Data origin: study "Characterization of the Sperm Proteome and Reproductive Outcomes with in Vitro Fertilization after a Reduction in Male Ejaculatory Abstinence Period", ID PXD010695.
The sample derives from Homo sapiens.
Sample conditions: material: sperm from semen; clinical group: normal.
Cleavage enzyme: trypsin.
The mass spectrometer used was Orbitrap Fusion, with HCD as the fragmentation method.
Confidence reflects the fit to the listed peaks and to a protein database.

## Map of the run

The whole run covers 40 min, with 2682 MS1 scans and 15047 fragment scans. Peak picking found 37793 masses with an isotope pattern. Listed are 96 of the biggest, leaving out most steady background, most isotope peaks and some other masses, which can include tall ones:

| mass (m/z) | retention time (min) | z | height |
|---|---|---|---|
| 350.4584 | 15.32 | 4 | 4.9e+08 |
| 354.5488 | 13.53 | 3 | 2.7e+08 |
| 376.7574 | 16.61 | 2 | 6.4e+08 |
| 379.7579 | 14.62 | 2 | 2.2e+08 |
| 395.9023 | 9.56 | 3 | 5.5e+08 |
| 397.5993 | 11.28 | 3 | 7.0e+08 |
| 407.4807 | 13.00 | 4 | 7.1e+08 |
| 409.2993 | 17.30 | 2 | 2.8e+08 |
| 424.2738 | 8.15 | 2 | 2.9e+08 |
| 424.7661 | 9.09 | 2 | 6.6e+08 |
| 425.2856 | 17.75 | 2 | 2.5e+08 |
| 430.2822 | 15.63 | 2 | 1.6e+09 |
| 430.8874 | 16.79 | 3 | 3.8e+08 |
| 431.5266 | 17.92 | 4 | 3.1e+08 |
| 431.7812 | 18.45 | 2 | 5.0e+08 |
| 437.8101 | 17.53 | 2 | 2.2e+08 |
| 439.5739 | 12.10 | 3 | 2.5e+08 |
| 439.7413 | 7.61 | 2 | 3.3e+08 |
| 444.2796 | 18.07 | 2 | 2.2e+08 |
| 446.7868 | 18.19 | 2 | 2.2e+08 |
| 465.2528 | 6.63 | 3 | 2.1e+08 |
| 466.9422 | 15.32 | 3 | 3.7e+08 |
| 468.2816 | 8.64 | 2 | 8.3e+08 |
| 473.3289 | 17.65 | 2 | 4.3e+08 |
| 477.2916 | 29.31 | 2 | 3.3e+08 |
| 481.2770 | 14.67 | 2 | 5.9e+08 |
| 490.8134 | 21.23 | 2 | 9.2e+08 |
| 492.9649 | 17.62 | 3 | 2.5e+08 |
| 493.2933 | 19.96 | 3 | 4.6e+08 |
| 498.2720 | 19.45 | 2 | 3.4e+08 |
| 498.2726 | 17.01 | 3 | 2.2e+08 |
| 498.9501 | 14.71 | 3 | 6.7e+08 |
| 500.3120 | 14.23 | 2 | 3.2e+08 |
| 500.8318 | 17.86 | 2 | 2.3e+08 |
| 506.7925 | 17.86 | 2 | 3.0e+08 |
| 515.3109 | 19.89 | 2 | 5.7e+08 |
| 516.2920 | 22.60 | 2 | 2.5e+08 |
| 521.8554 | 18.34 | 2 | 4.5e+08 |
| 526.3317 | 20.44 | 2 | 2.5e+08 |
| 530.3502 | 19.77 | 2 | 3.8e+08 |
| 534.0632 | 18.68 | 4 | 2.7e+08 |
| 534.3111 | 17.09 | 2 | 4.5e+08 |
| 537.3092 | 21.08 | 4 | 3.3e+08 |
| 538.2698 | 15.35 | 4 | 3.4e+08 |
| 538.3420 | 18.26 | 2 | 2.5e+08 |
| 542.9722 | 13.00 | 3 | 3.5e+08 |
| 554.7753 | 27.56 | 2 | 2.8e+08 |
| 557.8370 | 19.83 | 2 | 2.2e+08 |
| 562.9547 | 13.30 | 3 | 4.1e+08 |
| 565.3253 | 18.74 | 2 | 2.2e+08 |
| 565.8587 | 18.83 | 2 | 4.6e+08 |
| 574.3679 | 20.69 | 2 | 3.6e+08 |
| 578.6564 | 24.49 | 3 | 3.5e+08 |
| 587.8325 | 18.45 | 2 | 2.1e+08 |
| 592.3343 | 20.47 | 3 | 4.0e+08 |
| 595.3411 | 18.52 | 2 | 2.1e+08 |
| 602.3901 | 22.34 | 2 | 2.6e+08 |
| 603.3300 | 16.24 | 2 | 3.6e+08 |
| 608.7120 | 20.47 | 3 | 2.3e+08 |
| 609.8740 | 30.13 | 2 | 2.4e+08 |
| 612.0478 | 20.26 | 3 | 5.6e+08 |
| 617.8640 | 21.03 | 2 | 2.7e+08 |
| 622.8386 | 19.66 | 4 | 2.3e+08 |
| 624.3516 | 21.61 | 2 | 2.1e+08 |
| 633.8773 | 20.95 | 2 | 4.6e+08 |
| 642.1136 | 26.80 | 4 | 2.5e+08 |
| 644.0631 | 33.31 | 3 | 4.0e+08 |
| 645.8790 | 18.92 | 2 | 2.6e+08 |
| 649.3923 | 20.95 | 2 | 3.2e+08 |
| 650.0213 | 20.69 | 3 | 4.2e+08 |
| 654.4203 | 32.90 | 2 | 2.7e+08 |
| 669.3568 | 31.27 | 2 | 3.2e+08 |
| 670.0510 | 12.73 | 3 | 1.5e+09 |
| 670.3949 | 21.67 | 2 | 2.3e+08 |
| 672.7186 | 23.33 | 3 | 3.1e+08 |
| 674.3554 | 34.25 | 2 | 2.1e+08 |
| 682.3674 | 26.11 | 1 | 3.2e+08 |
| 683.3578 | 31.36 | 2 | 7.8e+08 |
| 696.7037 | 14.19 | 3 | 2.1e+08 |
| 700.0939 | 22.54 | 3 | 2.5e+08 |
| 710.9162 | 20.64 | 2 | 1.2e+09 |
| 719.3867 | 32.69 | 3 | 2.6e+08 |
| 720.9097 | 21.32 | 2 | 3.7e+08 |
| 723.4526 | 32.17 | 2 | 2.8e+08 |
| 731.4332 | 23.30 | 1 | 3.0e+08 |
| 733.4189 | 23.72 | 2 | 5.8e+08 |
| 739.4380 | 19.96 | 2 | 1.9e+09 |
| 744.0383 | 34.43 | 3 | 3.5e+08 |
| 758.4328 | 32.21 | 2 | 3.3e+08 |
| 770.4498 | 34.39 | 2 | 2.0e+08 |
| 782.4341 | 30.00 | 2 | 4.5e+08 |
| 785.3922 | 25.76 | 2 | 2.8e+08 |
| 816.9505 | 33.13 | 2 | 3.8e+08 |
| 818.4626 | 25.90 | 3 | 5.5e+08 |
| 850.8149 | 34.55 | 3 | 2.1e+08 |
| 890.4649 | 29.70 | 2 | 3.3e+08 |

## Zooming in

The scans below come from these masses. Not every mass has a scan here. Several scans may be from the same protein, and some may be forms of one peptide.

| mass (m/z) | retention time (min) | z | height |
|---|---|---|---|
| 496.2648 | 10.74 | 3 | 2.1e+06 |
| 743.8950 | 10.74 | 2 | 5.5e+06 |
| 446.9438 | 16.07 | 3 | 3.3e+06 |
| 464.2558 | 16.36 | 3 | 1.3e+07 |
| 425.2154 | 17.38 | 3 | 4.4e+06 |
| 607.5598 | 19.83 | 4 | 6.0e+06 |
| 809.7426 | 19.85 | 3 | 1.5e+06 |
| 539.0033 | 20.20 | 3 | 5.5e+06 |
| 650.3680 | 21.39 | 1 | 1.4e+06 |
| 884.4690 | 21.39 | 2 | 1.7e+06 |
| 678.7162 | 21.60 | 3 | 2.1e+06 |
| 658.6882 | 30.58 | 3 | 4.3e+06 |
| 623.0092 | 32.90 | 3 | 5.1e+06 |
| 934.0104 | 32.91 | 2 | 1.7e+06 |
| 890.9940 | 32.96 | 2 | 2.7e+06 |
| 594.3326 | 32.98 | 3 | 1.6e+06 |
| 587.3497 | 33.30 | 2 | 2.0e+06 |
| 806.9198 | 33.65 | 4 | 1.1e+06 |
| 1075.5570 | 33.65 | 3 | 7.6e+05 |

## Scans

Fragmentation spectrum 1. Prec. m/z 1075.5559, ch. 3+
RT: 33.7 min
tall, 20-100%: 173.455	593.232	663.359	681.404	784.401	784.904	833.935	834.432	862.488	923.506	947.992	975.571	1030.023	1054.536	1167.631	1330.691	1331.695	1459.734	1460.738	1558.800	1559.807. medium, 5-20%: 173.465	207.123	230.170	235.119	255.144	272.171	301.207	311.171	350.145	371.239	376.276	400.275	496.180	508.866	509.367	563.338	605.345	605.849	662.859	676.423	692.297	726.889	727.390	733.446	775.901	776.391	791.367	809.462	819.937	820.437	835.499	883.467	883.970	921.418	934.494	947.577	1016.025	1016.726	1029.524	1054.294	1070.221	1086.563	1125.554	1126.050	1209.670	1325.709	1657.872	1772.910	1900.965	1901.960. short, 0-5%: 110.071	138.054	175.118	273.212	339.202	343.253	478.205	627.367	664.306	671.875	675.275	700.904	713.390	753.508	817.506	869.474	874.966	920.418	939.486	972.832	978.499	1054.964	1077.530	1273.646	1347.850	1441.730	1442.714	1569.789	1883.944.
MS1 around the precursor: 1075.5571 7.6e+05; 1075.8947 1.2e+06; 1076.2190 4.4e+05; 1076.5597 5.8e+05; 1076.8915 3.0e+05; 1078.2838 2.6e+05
Sequence: [TMT6plex]-AVYLGELPHDQDVVEYIMNQPNVVPR
Reliability: high
Runners-up: none close
Ion assignments: 175.12 is y1, 272.17 is y2, 371.24 is y3, 681.40 is y6, 809.46 is y7, 923.51 is y8, 1054.54 is y9, 1167.63 is y10, 1330.69 is y11, 1459.73 is y12, 1558.80 is y13, 1657.87 is y14, 1772.91 is y15, 1900.97 is y16, 1125.55 is y19^2+, 301.21 is b1, 400.28 is b2, 563.34 is b3, 676.42 is b4, 733.45 is b5, 862.49 is b6, 975.57 is b7, 605.35 is b9^2+, 662.86 is b10^2+, 726.89 is b11^2+, 784.40 is b12^2+, 833.94 is b13^2+, 883.47 is b14^2+, 947.99 is b15^2+, 1029.52 is b16^2+, 255.14 is y2-NH3, 1441.73 is y12-H2O, 1442.71 is y12-NH3, 820.44 is y14-H2O^2+, 1883.94 is y16-NH3, 939.49 is b15-NH3^2+, 273.21 is a1, 947.58 is a7, 207.12 is int. PH-CO, 235.12 is int. PH, 311.17 is int. PNV, 350.15 is int. PHD, 478.21 is int. PHDQ, 496.18 is int. HDQD, 593.23 is int. PHDQD, 692.30 is int. PHDQDV, 110.07 is H immonium, 230.17 is intact tag, 605.85 is b9^2+ M+1, 663.36 is b10^2+ M+1, 784.90 is b12^2+ M+1, 834.43 is b13^2+ M+1, 883.97 is b14^2+ M+1, 1030.02 is b16^2+ M+1, 1126.05 is y19^2+ M+1, 1331.70 is y11 M+1, 1460.74 is y12 M+1, 1559.81 is y13 M+1, 1901.96 is y16 M+1

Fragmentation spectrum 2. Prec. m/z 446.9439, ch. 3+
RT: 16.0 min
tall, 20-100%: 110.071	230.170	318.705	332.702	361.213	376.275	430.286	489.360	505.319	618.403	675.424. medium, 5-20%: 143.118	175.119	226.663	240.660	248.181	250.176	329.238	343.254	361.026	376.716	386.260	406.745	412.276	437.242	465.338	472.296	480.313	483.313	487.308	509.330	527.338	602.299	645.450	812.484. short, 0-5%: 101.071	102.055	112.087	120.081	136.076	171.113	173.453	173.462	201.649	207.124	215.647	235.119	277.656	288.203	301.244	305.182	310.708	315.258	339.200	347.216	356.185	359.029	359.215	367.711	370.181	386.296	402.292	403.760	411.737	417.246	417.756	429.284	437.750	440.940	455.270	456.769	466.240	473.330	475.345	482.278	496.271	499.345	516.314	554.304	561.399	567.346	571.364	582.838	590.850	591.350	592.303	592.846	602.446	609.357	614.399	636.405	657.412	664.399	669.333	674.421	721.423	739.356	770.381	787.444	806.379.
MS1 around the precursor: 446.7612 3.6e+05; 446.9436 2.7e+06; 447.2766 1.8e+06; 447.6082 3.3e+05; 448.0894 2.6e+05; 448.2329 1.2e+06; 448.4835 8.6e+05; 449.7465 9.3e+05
Sequence: [TMT6plex]-VTPHGLEK[TMT6plex]
Reliability: high
Runners-up: none close
Ion assignments: 376.28 is y1, 505.32 is y2, 618.40 is y3, 675.42 is y4, 812.48 is y5, 406.75 is y5^2+, 455.27 is y6^2+, 329.24 is b1, 430.29 is b2, 527.34 is b3, 664.40 is b4, 332.70 is b4^2+, 721.42 is b5, 361.21 is b5^2+, 417.76 is b6^2+, 482.28 is b7^2+, 487.31 is y2-H2O, 657.41 is y4-H2O, 412.28 is b2-H2O, 509.33 is b3-H2O, 301.24 is a1, 402.29 is a2, 499.35 is a3, 636.41 is a4, 440.94 is prec-H2O^3+, 143.12 is int. GL-CO, 171.11 is int. GL, 207.12 is int. PH-CO, 235.12 is int. PH, 102.06 is E immonium, 110.07 is H immonium, 230.17 is intact tag

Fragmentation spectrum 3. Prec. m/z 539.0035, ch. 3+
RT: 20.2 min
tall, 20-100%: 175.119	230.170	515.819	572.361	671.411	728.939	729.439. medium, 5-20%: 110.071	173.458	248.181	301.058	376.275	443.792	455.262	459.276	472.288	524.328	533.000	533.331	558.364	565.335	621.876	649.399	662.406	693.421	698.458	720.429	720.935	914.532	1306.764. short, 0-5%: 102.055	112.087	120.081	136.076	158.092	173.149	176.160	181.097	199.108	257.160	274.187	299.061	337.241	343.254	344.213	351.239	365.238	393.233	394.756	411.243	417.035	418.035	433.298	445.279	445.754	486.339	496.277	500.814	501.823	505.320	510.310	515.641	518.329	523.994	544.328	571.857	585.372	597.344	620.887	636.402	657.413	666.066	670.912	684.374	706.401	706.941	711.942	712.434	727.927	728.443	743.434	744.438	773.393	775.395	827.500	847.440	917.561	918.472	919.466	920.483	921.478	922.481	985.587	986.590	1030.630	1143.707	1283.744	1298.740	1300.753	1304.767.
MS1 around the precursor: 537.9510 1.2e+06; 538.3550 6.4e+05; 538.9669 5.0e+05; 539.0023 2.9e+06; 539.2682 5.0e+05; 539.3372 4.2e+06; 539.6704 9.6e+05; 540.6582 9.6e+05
Sequence: [TMT6plex]-NK[TMT6plex]SELLPTVR
Reliability: high
Runners-up: none close
Ion assignments: 175.12 is y1, 274.19 is y2, 472.29 is y4, 585.37 is y5, 698.46 is y6, 827.50 is y7, 914.53 is y8, 636.40 is y9^2+, 344.21 is b1, 351.24 is b2^2+, 394.76 is b3^2+, 459.28 is b4^2+, 1030.63 is b5, 515.82 is b5^2+, 1143.71 is b6, 572.36 is b6^2+, 620.89 is b7^2+, 671.41 is b8^2+, 158.09 is y1-NH3, 257.16 is y2-NH3, 455.26 is y4-NH3, 662.41 is b8-H2O^2+, 711.94 is b9-H2O^2+, 712.43 is b9-NH3^2+, 533.00 is prec-H2O^3+, 533.33 is prec-NH3^3+, 102.06 is E immonium, 112.09 is R-NH3 immonium, 230.17 is intact tag

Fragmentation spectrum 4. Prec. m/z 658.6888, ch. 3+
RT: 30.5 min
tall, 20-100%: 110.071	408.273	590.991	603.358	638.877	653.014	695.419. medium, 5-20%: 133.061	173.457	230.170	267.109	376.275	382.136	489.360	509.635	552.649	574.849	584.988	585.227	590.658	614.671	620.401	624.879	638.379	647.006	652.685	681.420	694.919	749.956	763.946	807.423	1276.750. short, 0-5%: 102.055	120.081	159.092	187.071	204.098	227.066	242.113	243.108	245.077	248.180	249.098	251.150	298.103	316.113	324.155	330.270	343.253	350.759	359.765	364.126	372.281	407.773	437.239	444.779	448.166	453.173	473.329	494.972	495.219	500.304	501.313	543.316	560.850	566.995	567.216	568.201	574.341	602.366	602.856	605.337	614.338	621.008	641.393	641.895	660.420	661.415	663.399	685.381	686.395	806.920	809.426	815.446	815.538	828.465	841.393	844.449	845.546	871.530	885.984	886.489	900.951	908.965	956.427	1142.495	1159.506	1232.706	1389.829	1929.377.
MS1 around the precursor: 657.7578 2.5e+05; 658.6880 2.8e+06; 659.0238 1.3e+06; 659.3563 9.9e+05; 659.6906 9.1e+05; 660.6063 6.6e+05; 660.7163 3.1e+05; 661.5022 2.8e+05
Sequence: [TMT6plex]-LK[TMT6plex]DWFGALHEDAN
Reliability: high
Runners-up: none close
Ion assignments: 133.06 is y1, 204.10 is y2, 448.17 is y4, 585.23 is y5, 343.25 is b1, 350.76 is b2^2+, 815.54 is b3, 408.27 is b3^2+, 501.31 is b4^2+, 574.85 is b5^2+, 603.36 is b6^2+, 1276.75 is b7, 638.88 is b7^2+, 1389.83 is b8, 695.42 is b8^2+, 763.95 is b9^2+, 828.47 is b10^2+, 885.98 is b11^2+, 187.07 is y2-NH3, 567.22 is y5-H2O, 568.20 is y5-NH3, 1142.50 is y10-NH3, 652.69 is prec-H2O^3+, 653.01 is prec-NH3^3+, 227.07 is int. ED-H2O, 245.08 is int. ED, 249.10 is int. HE-H2O, 251.15 is int. LH, 267.11 is int. HE, 298.10 is int. EDA-H2O, 316.11 is int. EDA, 364.13 is int. HED-H2O, 382.14 is int. HED, 453.17 is int. HEDA, 495.22 is int. LHED, 102.06 is E immonium, 110.07 is H immonium, 120.08 is F immonium, 159.09 is W immonium, 230.17 is intact tag, 886.49 is b11^2+ M+1

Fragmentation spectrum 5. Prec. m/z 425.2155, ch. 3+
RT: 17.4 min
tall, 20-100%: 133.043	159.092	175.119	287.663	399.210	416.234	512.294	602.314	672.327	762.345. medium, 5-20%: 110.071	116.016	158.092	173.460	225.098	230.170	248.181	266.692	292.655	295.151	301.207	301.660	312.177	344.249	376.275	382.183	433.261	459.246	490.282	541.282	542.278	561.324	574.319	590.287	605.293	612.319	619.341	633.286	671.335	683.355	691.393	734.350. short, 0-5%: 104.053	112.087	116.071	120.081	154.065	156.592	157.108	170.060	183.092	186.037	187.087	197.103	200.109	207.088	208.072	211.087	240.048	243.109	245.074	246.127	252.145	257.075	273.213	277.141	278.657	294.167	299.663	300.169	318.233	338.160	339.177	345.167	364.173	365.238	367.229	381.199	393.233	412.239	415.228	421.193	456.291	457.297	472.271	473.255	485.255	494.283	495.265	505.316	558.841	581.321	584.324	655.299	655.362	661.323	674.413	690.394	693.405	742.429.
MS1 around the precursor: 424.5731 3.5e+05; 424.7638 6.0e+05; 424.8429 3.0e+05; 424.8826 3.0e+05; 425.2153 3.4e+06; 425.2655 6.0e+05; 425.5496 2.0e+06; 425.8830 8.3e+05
Sequence: [TMT6plex]-ADWC[Carbamidomethyl]ISHR
Reliability: high
Runners-up: none close
Ion assignments: 175.12 is y1, 312.18 is y2, 156.59 is y2^2+, 399.21 is y3, 200.11 is y3^2+, 512.29 is y4, 672.33 is y5, 301.21 is b1, 416.23 is b2, 602.31 is b3, 762.35 is b4, 157.11 is y1-H2O, 158.09 is y1-NH3, 294.17 is y2-H2O, 295.15 is y2-NH3, 381.20 is y3-H2O, 382.18 is y3-NH3, 494.28 is y4-H2O, 495.27 is y4-NH3, 655.30 is y5-NH3, 421.19 is y6-NH3^2+, 273.21 is a1, 574.32 is a3, 734.35 is a4, 197.10 is int. SH-CO, 207.09 is int. SH-H2O, 225.10 is int. SH, 110.07 is H immonium, 112.09 is R-NH3 immonium, 133.04 is C(cam) immonium, 159.09 is W immonium, 230.17 is intact tag

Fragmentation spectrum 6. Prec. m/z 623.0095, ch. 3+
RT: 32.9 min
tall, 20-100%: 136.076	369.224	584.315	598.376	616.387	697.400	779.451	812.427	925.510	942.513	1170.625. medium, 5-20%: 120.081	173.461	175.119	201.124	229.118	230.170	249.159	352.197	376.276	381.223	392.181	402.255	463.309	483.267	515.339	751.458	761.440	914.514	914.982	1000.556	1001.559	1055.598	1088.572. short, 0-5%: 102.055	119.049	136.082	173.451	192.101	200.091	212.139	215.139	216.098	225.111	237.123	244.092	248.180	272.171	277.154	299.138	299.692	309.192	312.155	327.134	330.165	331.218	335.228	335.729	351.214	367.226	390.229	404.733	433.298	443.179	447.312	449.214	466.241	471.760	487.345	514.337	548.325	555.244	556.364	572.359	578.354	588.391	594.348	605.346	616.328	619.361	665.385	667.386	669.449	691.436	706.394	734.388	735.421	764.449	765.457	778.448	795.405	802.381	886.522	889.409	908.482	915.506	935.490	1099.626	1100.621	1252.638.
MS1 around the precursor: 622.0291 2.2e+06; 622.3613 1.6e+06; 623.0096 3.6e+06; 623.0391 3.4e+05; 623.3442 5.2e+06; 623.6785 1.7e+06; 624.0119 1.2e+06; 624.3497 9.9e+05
Sequence: [TMT6plex]-TALTYYLDITNPPR
Reliability: high
Runners-up: none close
Ion assignments: 175.12 is y1, 272.17 is y2, 369.22 is y3, 483.27 is y4, 584.32 is y5, 697.40 is y6, 812.43 is y7, 925.51 is y8, 1088.57 is y9, 331.22 is b1, 402.26 is b2, 515.34 is b3, 616.39 is b4, 779.45 is b5, 942.51 is b6, 1055.60 is b7, 1170.63 is b8, 351.21 is y3-H2O, 352.20 is y3-NH3, 466.24 is y4-NH3, 795.41 is y7-NH3, 908.48 is y8-NH3, 598.38 is b4-H2O, 761.44 is b5-H2O, 487.35 is a3, 588.39 is a4, 751.46 is a5, 914.51 is a6, 201.12 is int. LD-CO, 215.14 is int. LT, 216.10 is int. TN, 229.12 is int. LD, 249.16 is int. YL-CO, 277.15 is int. YL, 299.14 is int. YY-CO, 312.16 is int. DIT-H2O, 327.13 is int. YY, 330.17 is int. DIT, 392.18 is int. YLD, 555.24 is int. YYLD, 136.08 is Y immonium, 230.17 is intact tag

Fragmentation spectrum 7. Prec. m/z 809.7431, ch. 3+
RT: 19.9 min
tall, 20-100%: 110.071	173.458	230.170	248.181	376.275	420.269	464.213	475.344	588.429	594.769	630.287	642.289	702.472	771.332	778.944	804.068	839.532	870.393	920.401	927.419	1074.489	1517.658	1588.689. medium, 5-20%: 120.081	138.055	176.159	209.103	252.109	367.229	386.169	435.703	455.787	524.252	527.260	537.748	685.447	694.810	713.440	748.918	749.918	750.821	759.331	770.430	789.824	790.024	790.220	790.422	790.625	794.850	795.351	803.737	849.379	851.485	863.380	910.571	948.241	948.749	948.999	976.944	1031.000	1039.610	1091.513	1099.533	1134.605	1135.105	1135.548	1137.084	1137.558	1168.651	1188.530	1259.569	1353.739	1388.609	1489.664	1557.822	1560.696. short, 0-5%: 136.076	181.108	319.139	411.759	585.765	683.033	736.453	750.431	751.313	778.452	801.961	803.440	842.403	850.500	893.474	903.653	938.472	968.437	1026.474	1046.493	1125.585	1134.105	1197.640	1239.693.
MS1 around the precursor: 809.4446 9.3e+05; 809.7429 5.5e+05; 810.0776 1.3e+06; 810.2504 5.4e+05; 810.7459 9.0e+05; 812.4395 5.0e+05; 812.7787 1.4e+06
Sequence: [TMT6plex]-HC[Carbamidomethyl]DEVGFNAEEAHNIVK[TMT6plex]
Reliability: high
Runners-up: none close
Ion assignments: 376.28 is y1, 475.34 is y2, 588.43 is y3, 702.47 is y4, 839.53 is y5, 420.27 is y5^2+, 910.57 is y6, 455.79 is y6^2+, 1039.61 is y7, 1168.65 is y8, 1239.69 is y9, 1353.74 is y10, 1557.82 is y12, 893.47 is y14^2+, 1031.00 is y16^2+, 367.23 is b1, 527.26 is b2, 642.29 is b3, 771.33 is b4, 386.17 is b4^2+, 870.39 is b5, 435.70 is b5^2+, 927.42 is b6, 464.21 is b6^2+, 1074.49 is b7, 537.75 is b7^2+, 1188.53 is b8, 594.77 is b8^2+, 1259.57 is b9, 630.29 is b9^2+, 1388.61 is b10, 694.81 is b10^2+, 1517.66 is b11, 759.33 is b11^2+, 1588.69 is b12, 794.85 is b12^2+, 863.38 is b13^2+, 920.40 is b14^2+, 976.94 is b15^2+, 1026.47 is b16^2+, 685.45 is y4-NH3, 411.76 is y5-NH3^2+, 585.77 is b8-H2O^2+, 750.82 is b11-NH3^2+, 968.44 is b15-NH3^2+, 842.40 is a5, 1046.49 is a7, 1489.66 is a11, 1560.70 is a12, 803.74 is prec-H2O^3+, 804.07 is prec-NH3^3+, 181.11 is int. AH-CO, 209.10 is int. AH, 252.11 is int. HN, 319.14 is int. GFN, 110.07 is H immonium, 120.08 is F immonium, 230.17 is intact tag, 795.35 is b12^2+ M+1

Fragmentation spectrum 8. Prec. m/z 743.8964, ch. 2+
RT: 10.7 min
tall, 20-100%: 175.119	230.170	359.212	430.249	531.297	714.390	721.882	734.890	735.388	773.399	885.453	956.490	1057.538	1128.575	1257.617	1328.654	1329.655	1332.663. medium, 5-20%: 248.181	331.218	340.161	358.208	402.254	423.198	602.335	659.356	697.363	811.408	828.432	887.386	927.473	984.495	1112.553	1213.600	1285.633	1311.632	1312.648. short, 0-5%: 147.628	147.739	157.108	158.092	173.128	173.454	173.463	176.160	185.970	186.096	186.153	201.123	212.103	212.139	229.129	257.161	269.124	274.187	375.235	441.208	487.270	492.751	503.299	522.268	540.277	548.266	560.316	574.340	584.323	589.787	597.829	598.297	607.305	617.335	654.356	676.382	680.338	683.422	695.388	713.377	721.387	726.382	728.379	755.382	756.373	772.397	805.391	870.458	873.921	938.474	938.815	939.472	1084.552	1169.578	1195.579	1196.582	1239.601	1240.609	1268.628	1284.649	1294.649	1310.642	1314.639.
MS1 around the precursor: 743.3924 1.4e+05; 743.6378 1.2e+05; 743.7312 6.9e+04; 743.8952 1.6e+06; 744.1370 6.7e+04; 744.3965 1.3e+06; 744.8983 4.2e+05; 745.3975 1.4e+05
Sequence: [TMT6plex]-EATAGNPGGQTVR
Reliability: high
Runners-up: none close
Ion assignments: 175.12 is y1, 274.19 is y2, 375.24 is y3, 560.32 is y5, 617.34 is y6, 714.39 is y7, 828.43 is y8, 885.45 is y9, 956.49 is y10, 1057.54 is y11, 1128.58 is y12, 359.21 is b1, 430.25 is b2, 531.30 is b3, 602.34 is b4, 659.36 is b5, 773.40 is b6, 870.46 is b7, 927.47 is b8, 984.50 is b9, 1112.55 is b10, 1213.60 is b11, 157.11 is y1-H2O, 158.09 is y1-NH3, 257.16 is y2-NH3, 358.21 is y3-NH3, 697.36 is y7-NH3, 811.41 is y8-NH3, 938.47 is y10-H2O, 939.47 is y10-NH3, 584.32 is b4-H2O, 755.38 is b6-H2O, 756.37 is b6-NH3, 1195.58 is b11-H2O, 1196.58 is b11-NH3, 1294.65 is b12-H2O, 331.22 is a1, 402.25 is a2, 574.34 is a4, 1084.55 is a10, 734.89 is prec-H2O^2+, 735.39 is prec-NH3^2+, 173.13 is int. TV-CO, 201.12 is int. TV, 212.10 is int. NP, 269.12 is int. GNP, 340.16 is int. AGNP, 441.21 is int. PGGQT, 540.28 is int. PGGQTV, 230.17 is intact tag

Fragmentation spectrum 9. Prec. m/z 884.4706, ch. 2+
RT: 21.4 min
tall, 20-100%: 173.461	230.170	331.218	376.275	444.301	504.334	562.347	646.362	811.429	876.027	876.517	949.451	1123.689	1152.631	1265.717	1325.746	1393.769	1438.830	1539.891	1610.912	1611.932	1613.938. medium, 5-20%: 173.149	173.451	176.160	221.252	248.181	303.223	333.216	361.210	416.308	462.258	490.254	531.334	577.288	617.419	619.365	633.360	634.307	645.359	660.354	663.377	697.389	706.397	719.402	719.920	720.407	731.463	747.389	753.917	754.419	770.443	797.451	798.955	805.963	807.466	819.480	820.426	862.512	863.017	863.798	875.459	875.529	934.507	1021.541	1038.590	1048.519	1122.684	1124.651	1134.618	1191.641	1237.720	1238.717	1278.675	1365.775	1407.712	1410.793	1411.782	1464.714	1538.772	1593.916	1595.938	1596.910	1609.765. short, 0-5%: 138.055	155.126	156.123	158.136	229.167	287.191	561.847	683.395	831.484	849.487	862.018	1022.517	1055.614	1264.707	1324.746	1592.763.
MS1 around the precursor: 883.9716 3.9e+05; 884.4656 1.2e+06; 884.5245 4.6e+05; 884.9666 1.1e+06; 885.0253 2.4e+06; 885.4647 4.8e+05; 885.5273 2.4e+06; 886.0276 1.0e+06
Sequence: [TMT6plex]-MESGLSDVTK[TMT6plex]DQ
Reliability: fairly high
Runners-up: none close
Ion assignments: 619.37 is y3, 720.41 is y4, 819.48 is y5, 934.51 is y6, 1021.54 is y7, 1134.62 is y8, 1191.64 is y9, 1278.68 is y10, 1407.71 is y11, 361.21 is b1, 490.25 is b2, 577.29 is b3, 634.31 is b4, 747.39 is b5, 949.45 is b7, 1048.52 is b8, 753.92 is b10^2+, 811.43 is b11^2+, 333.22 is a1, 462.26 is a2, 719.40 is a5, 875.46 is prec-H2O^2+, 230.17 is intact tag, 754.42 is b10^2+ M+1

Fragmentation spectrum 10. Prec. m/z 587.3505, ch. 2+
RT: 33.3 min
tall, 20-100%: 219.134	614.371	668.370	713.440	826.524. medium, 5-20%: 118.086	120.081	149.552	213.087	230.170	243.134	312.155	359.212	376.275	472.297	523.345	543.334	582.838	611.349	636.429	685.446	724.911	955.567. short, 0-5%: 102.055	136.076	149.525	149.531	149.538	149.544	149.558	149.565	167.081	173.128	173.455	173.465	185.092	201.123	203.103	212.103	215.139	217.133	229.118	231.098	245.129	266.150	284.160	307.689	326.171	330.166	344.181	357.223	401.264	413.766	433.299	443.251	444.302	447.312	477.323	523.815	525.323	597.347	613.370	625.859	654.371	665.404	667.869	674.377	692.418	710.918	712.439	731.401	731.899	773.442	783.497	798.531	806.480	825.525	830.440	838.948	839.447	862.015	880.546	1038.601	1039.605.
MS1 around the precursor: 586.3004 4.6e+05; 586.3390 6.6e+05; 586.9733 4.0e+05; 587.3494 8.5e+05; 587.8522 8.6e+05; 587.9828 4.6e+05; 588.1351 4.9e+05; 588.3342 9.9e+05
Sequence: [TMT6plex]-EIAAVIETV
Reliability: high
Runners-up: none close
Ion assignments: 118.09 is y1, 219.13 is y2, 359.21 is b1, 472.30 is b2, 543.33 is b3, 614.37 is b4, 713.44 is b5, 826.52 is b6, 955.57 is b7, 201.12 is y2-H2O, 330.17 is y3-H2O, 443.25 is y4-H2O, 525.32 is b3-H2O, 1038.60 is b8-H2O, 444.30 is a2, 685.45 is a5, 798.53 is a6, 203.10 is int. ET-CO, 213.09 is int. ET-H2O, 215.14 is int. IE-CO, 231.10 is int. ET, 243.13 is int. IE, 326.17 is int. IET-H2O, 344.18 is int. IET, 102.06 is E immonium, 230.17 is intact tag, 1039.61 is b8-H2O M+1

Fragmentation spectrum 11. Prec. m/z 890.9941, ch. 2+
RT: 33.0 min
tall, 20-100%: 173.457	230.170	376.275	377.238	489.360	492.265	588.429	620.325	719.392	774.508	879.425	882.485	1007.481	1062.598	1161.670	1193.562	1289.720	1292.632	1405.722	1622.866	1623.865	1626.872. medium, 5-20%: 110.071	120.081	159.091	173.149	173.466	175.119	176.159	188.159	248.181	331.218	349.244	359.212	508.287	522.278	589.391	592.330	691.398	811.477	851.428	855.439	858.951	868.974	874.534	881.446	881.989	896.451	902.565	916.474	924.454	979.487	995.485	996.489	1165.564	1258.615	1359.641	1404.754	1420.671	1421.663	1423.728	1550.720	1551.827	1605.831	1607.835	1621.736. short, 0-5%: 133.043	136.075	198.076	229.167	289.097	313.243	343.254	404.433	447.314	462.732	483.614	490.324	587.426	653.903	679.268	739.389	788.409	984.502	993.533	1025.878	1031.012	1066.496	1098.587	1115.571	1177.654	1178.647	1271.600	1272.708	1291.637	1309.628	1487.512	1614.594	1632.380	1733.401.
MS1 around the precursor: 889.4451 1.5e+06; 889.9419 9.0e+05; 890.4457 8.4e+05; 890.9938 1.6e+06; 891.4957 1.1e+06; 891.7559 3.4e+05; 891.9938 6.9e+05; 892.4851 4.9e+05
Sequence: [TMT6plex]-FDQVC[Carbamidomethyl]QWVLK[TMT6plex]
Reliability: high
Runners-up: none close
Ion assignments: 376.28 is y1, 489.36 is y2, 588.43 is y3, 774.51 is y4, 902.57 is y5, 1062.60 is y6, 1161.67 is y7, 1289.72 is y8, 1404.75 is y9, 377.24 is b1, 492.27 is b2, 620.33 is b3, 719.39 is b4, 879.43 is b5, 1007.48 is b6, 1193.56 is b7, 1292.63 is b8, 1405.72 is b9, 1272.71 is y8-NH3, 349.24 is a1, 592.33 is a3, 691.40 is a4, 851.43 is a5, 979.49 is a6, 1165.56 is a7, 881.99 is prec-H2O^2+, 882.49 is prec-NH3^2+, 289.10 is int. C[Carbamidomethyl]Q, 120.08 is F immonium, 133.04 is C(cam) immonium, 159.09 is W immonium, 230.17 is intact tag

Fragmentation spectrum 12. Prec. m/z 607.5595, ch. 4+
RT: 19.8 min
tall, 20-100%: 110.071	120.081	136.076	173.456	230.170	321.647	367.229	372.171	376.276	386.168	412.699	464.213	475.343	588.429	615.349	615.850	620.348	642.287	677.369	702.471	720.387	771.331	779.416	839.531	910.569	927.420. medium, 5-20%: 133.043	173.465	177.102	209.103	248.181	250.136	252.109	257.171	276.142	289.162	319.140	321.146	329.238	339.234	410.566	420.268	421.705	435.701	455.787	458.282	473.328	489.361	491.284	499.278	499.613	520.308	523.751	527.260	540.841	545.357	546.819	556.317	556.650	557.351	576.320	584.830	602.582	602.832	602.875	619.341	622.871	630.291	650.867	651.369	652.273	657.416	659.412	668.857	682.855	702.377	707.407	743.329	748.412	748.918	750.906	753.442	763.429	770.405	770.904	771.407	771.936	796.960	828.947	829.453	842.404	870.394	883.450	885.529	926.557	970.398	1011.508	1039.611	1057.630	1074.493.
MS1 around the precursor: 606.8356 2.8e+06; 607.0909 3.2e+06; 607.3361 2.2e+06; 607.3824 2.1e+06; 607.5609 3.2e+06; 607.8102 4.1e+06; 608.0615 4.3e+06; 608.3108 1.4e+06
Same neutral mass as scan 7, at another charge and at about the same time. Recurring here: scan 7's y2, y3, y4, y5, y5^2+, y6, y6^2+ and y7.
Sequence: [TMT6plex]-HC[Carbamidomethyl]DEVGFNAEEAHNIVK[TMT6plex]
Reliability: high
Runners-up: none close
Ion assignments: 376.28 is y1, 475.34 is y2, 588.43 is y3, 702.47 is y4, 839.53 is y5, 420.27 is y5^2+, 910.57 is y6, 455.79 is y6^2+, 1039.61 is y7, 520.31 is y7^2+, 584.83 is y8^2+, 620.35 is y9^2+, 677.37 is y10^2+, 750.91 is y11^2+, 779.42 is y12^2+, 828.95 is y13^2+, 367.23 is b1, 527.26 is b2, 642.29 is b3, 321.65 is b3^2+, 771.33 is b4, 386.17 is b4^2+, 870.39 is b5, 435.70 is b5^2+, 927.42 is b6, 464.21 is b6^2+, 1074.49 is b7, 630.29 is b9^2+, 576.32 is y8-NH3^2+, 668.86 is y10-NH3^2+, 770.41 is y12-H2O^2+, 770.90 is y12-NH3^2+, 339.23 is a1, 743.33 is a4, 842.40 is a5, 209.10 is int. AH, 252.11 is int. HN, 319.14 is int. GFN, 110.07 is H immonium, 120.08 is F immonium, 133.04 is C(cam) immonium, 230.17 is intact tag, 771.41 is y12-NH3^2+ M+1, 829.45 is y13^2+ M+1

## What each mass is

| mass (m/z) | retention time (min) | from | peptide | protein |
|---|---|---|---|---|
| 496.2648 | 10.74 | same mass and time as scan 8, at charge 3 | [TMT6plex]-EATAGNPGGQTVR | CAD |
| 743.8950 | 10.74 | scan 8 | [TMT6plex]-EATAGNPGGQTVR | CAD |
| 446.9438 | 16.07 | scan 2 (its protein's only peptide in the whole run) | [TMT6plex]-VTPHGLEK[TMT6plex] | PARD6B (or a close relative) (rests on one peptide) |
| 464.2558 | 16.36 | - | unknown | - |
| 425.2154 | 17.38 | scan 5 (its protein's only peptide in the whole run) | [TMT6plex]-ADWC[Carbamidomethyl]ISHR | RGS22 (rests on one peptide) |
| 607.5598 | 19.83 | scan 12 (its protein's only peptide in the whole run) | [TMT6plex]-HC[Carbamidomethyl]DEVGFNAEEAHNIVK[TMT6plex] | DYNLT3 (rests on one peptide) |
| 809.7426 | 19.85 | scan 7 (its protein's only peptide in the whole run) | [TMT6plex]-HC[Carbamidomethyl]DEVGFNAEEAHNIVK[TMT6plex] | DYNLT3 (rests on one peptide) |
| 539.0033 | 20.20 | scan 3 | [TMT6plex]-NK[TMT6plex]SELLPTVR | CAD |
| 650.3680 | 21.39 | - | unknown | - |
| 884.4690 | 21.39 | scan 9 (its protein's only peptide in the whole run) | [TMT6plex]-MESGLSDVTK[TMT6plex]DQ | THEM6 (rests on one peptide) |
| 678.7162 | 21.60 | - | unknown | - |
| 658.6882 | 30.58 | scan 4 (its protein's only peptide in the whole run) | [TMT6plex]-LK[TMT6plex]DWFGALHEDAN | SPOCK1 (rests on one peptide) |
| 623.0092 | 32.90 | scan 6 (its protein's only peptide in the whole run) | [TMT6plex]-TALTYYLDITNPPR | POR (rests on one peptide) |
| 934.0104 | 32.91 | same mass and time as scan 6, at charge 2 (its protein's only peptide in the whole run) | [TMT6plex]-TALTYYLDITNPPR | POR (rests on one peptide) |
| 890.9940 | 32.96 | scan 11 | [TMT6plex]-FDQVC[Carbamidomethyl]QWVLK[TMT6plex] | MTOR |
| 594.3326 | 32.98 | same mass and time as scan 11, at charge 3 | [TMT6plex]-FDQVC[Carbamidomethyl]QWVLK[TMT6plex] | MTOR |
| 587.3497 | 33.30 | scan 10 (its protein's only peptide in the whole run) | [TMT6plex]-EIAAVIETV | COMMD6 (rests on one peptide) |
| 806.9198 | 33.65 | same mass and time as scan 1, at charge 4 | [TMT6plex]-AVYLGELPHDQDVVEYIMNQPNVVPR | UGGT1 |
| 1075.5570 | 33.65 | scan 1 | [TMT6plex]-AVYLGELPHDQDVVEYIMNQPNVVPR | UGGT1 |

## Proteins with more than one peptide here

- Scans 3 and 8: 2 peptides of Multifunctional protein CAD (CAD, P27708). These scans cover residues 359-371 and 1324-1333 of its 2225 residues.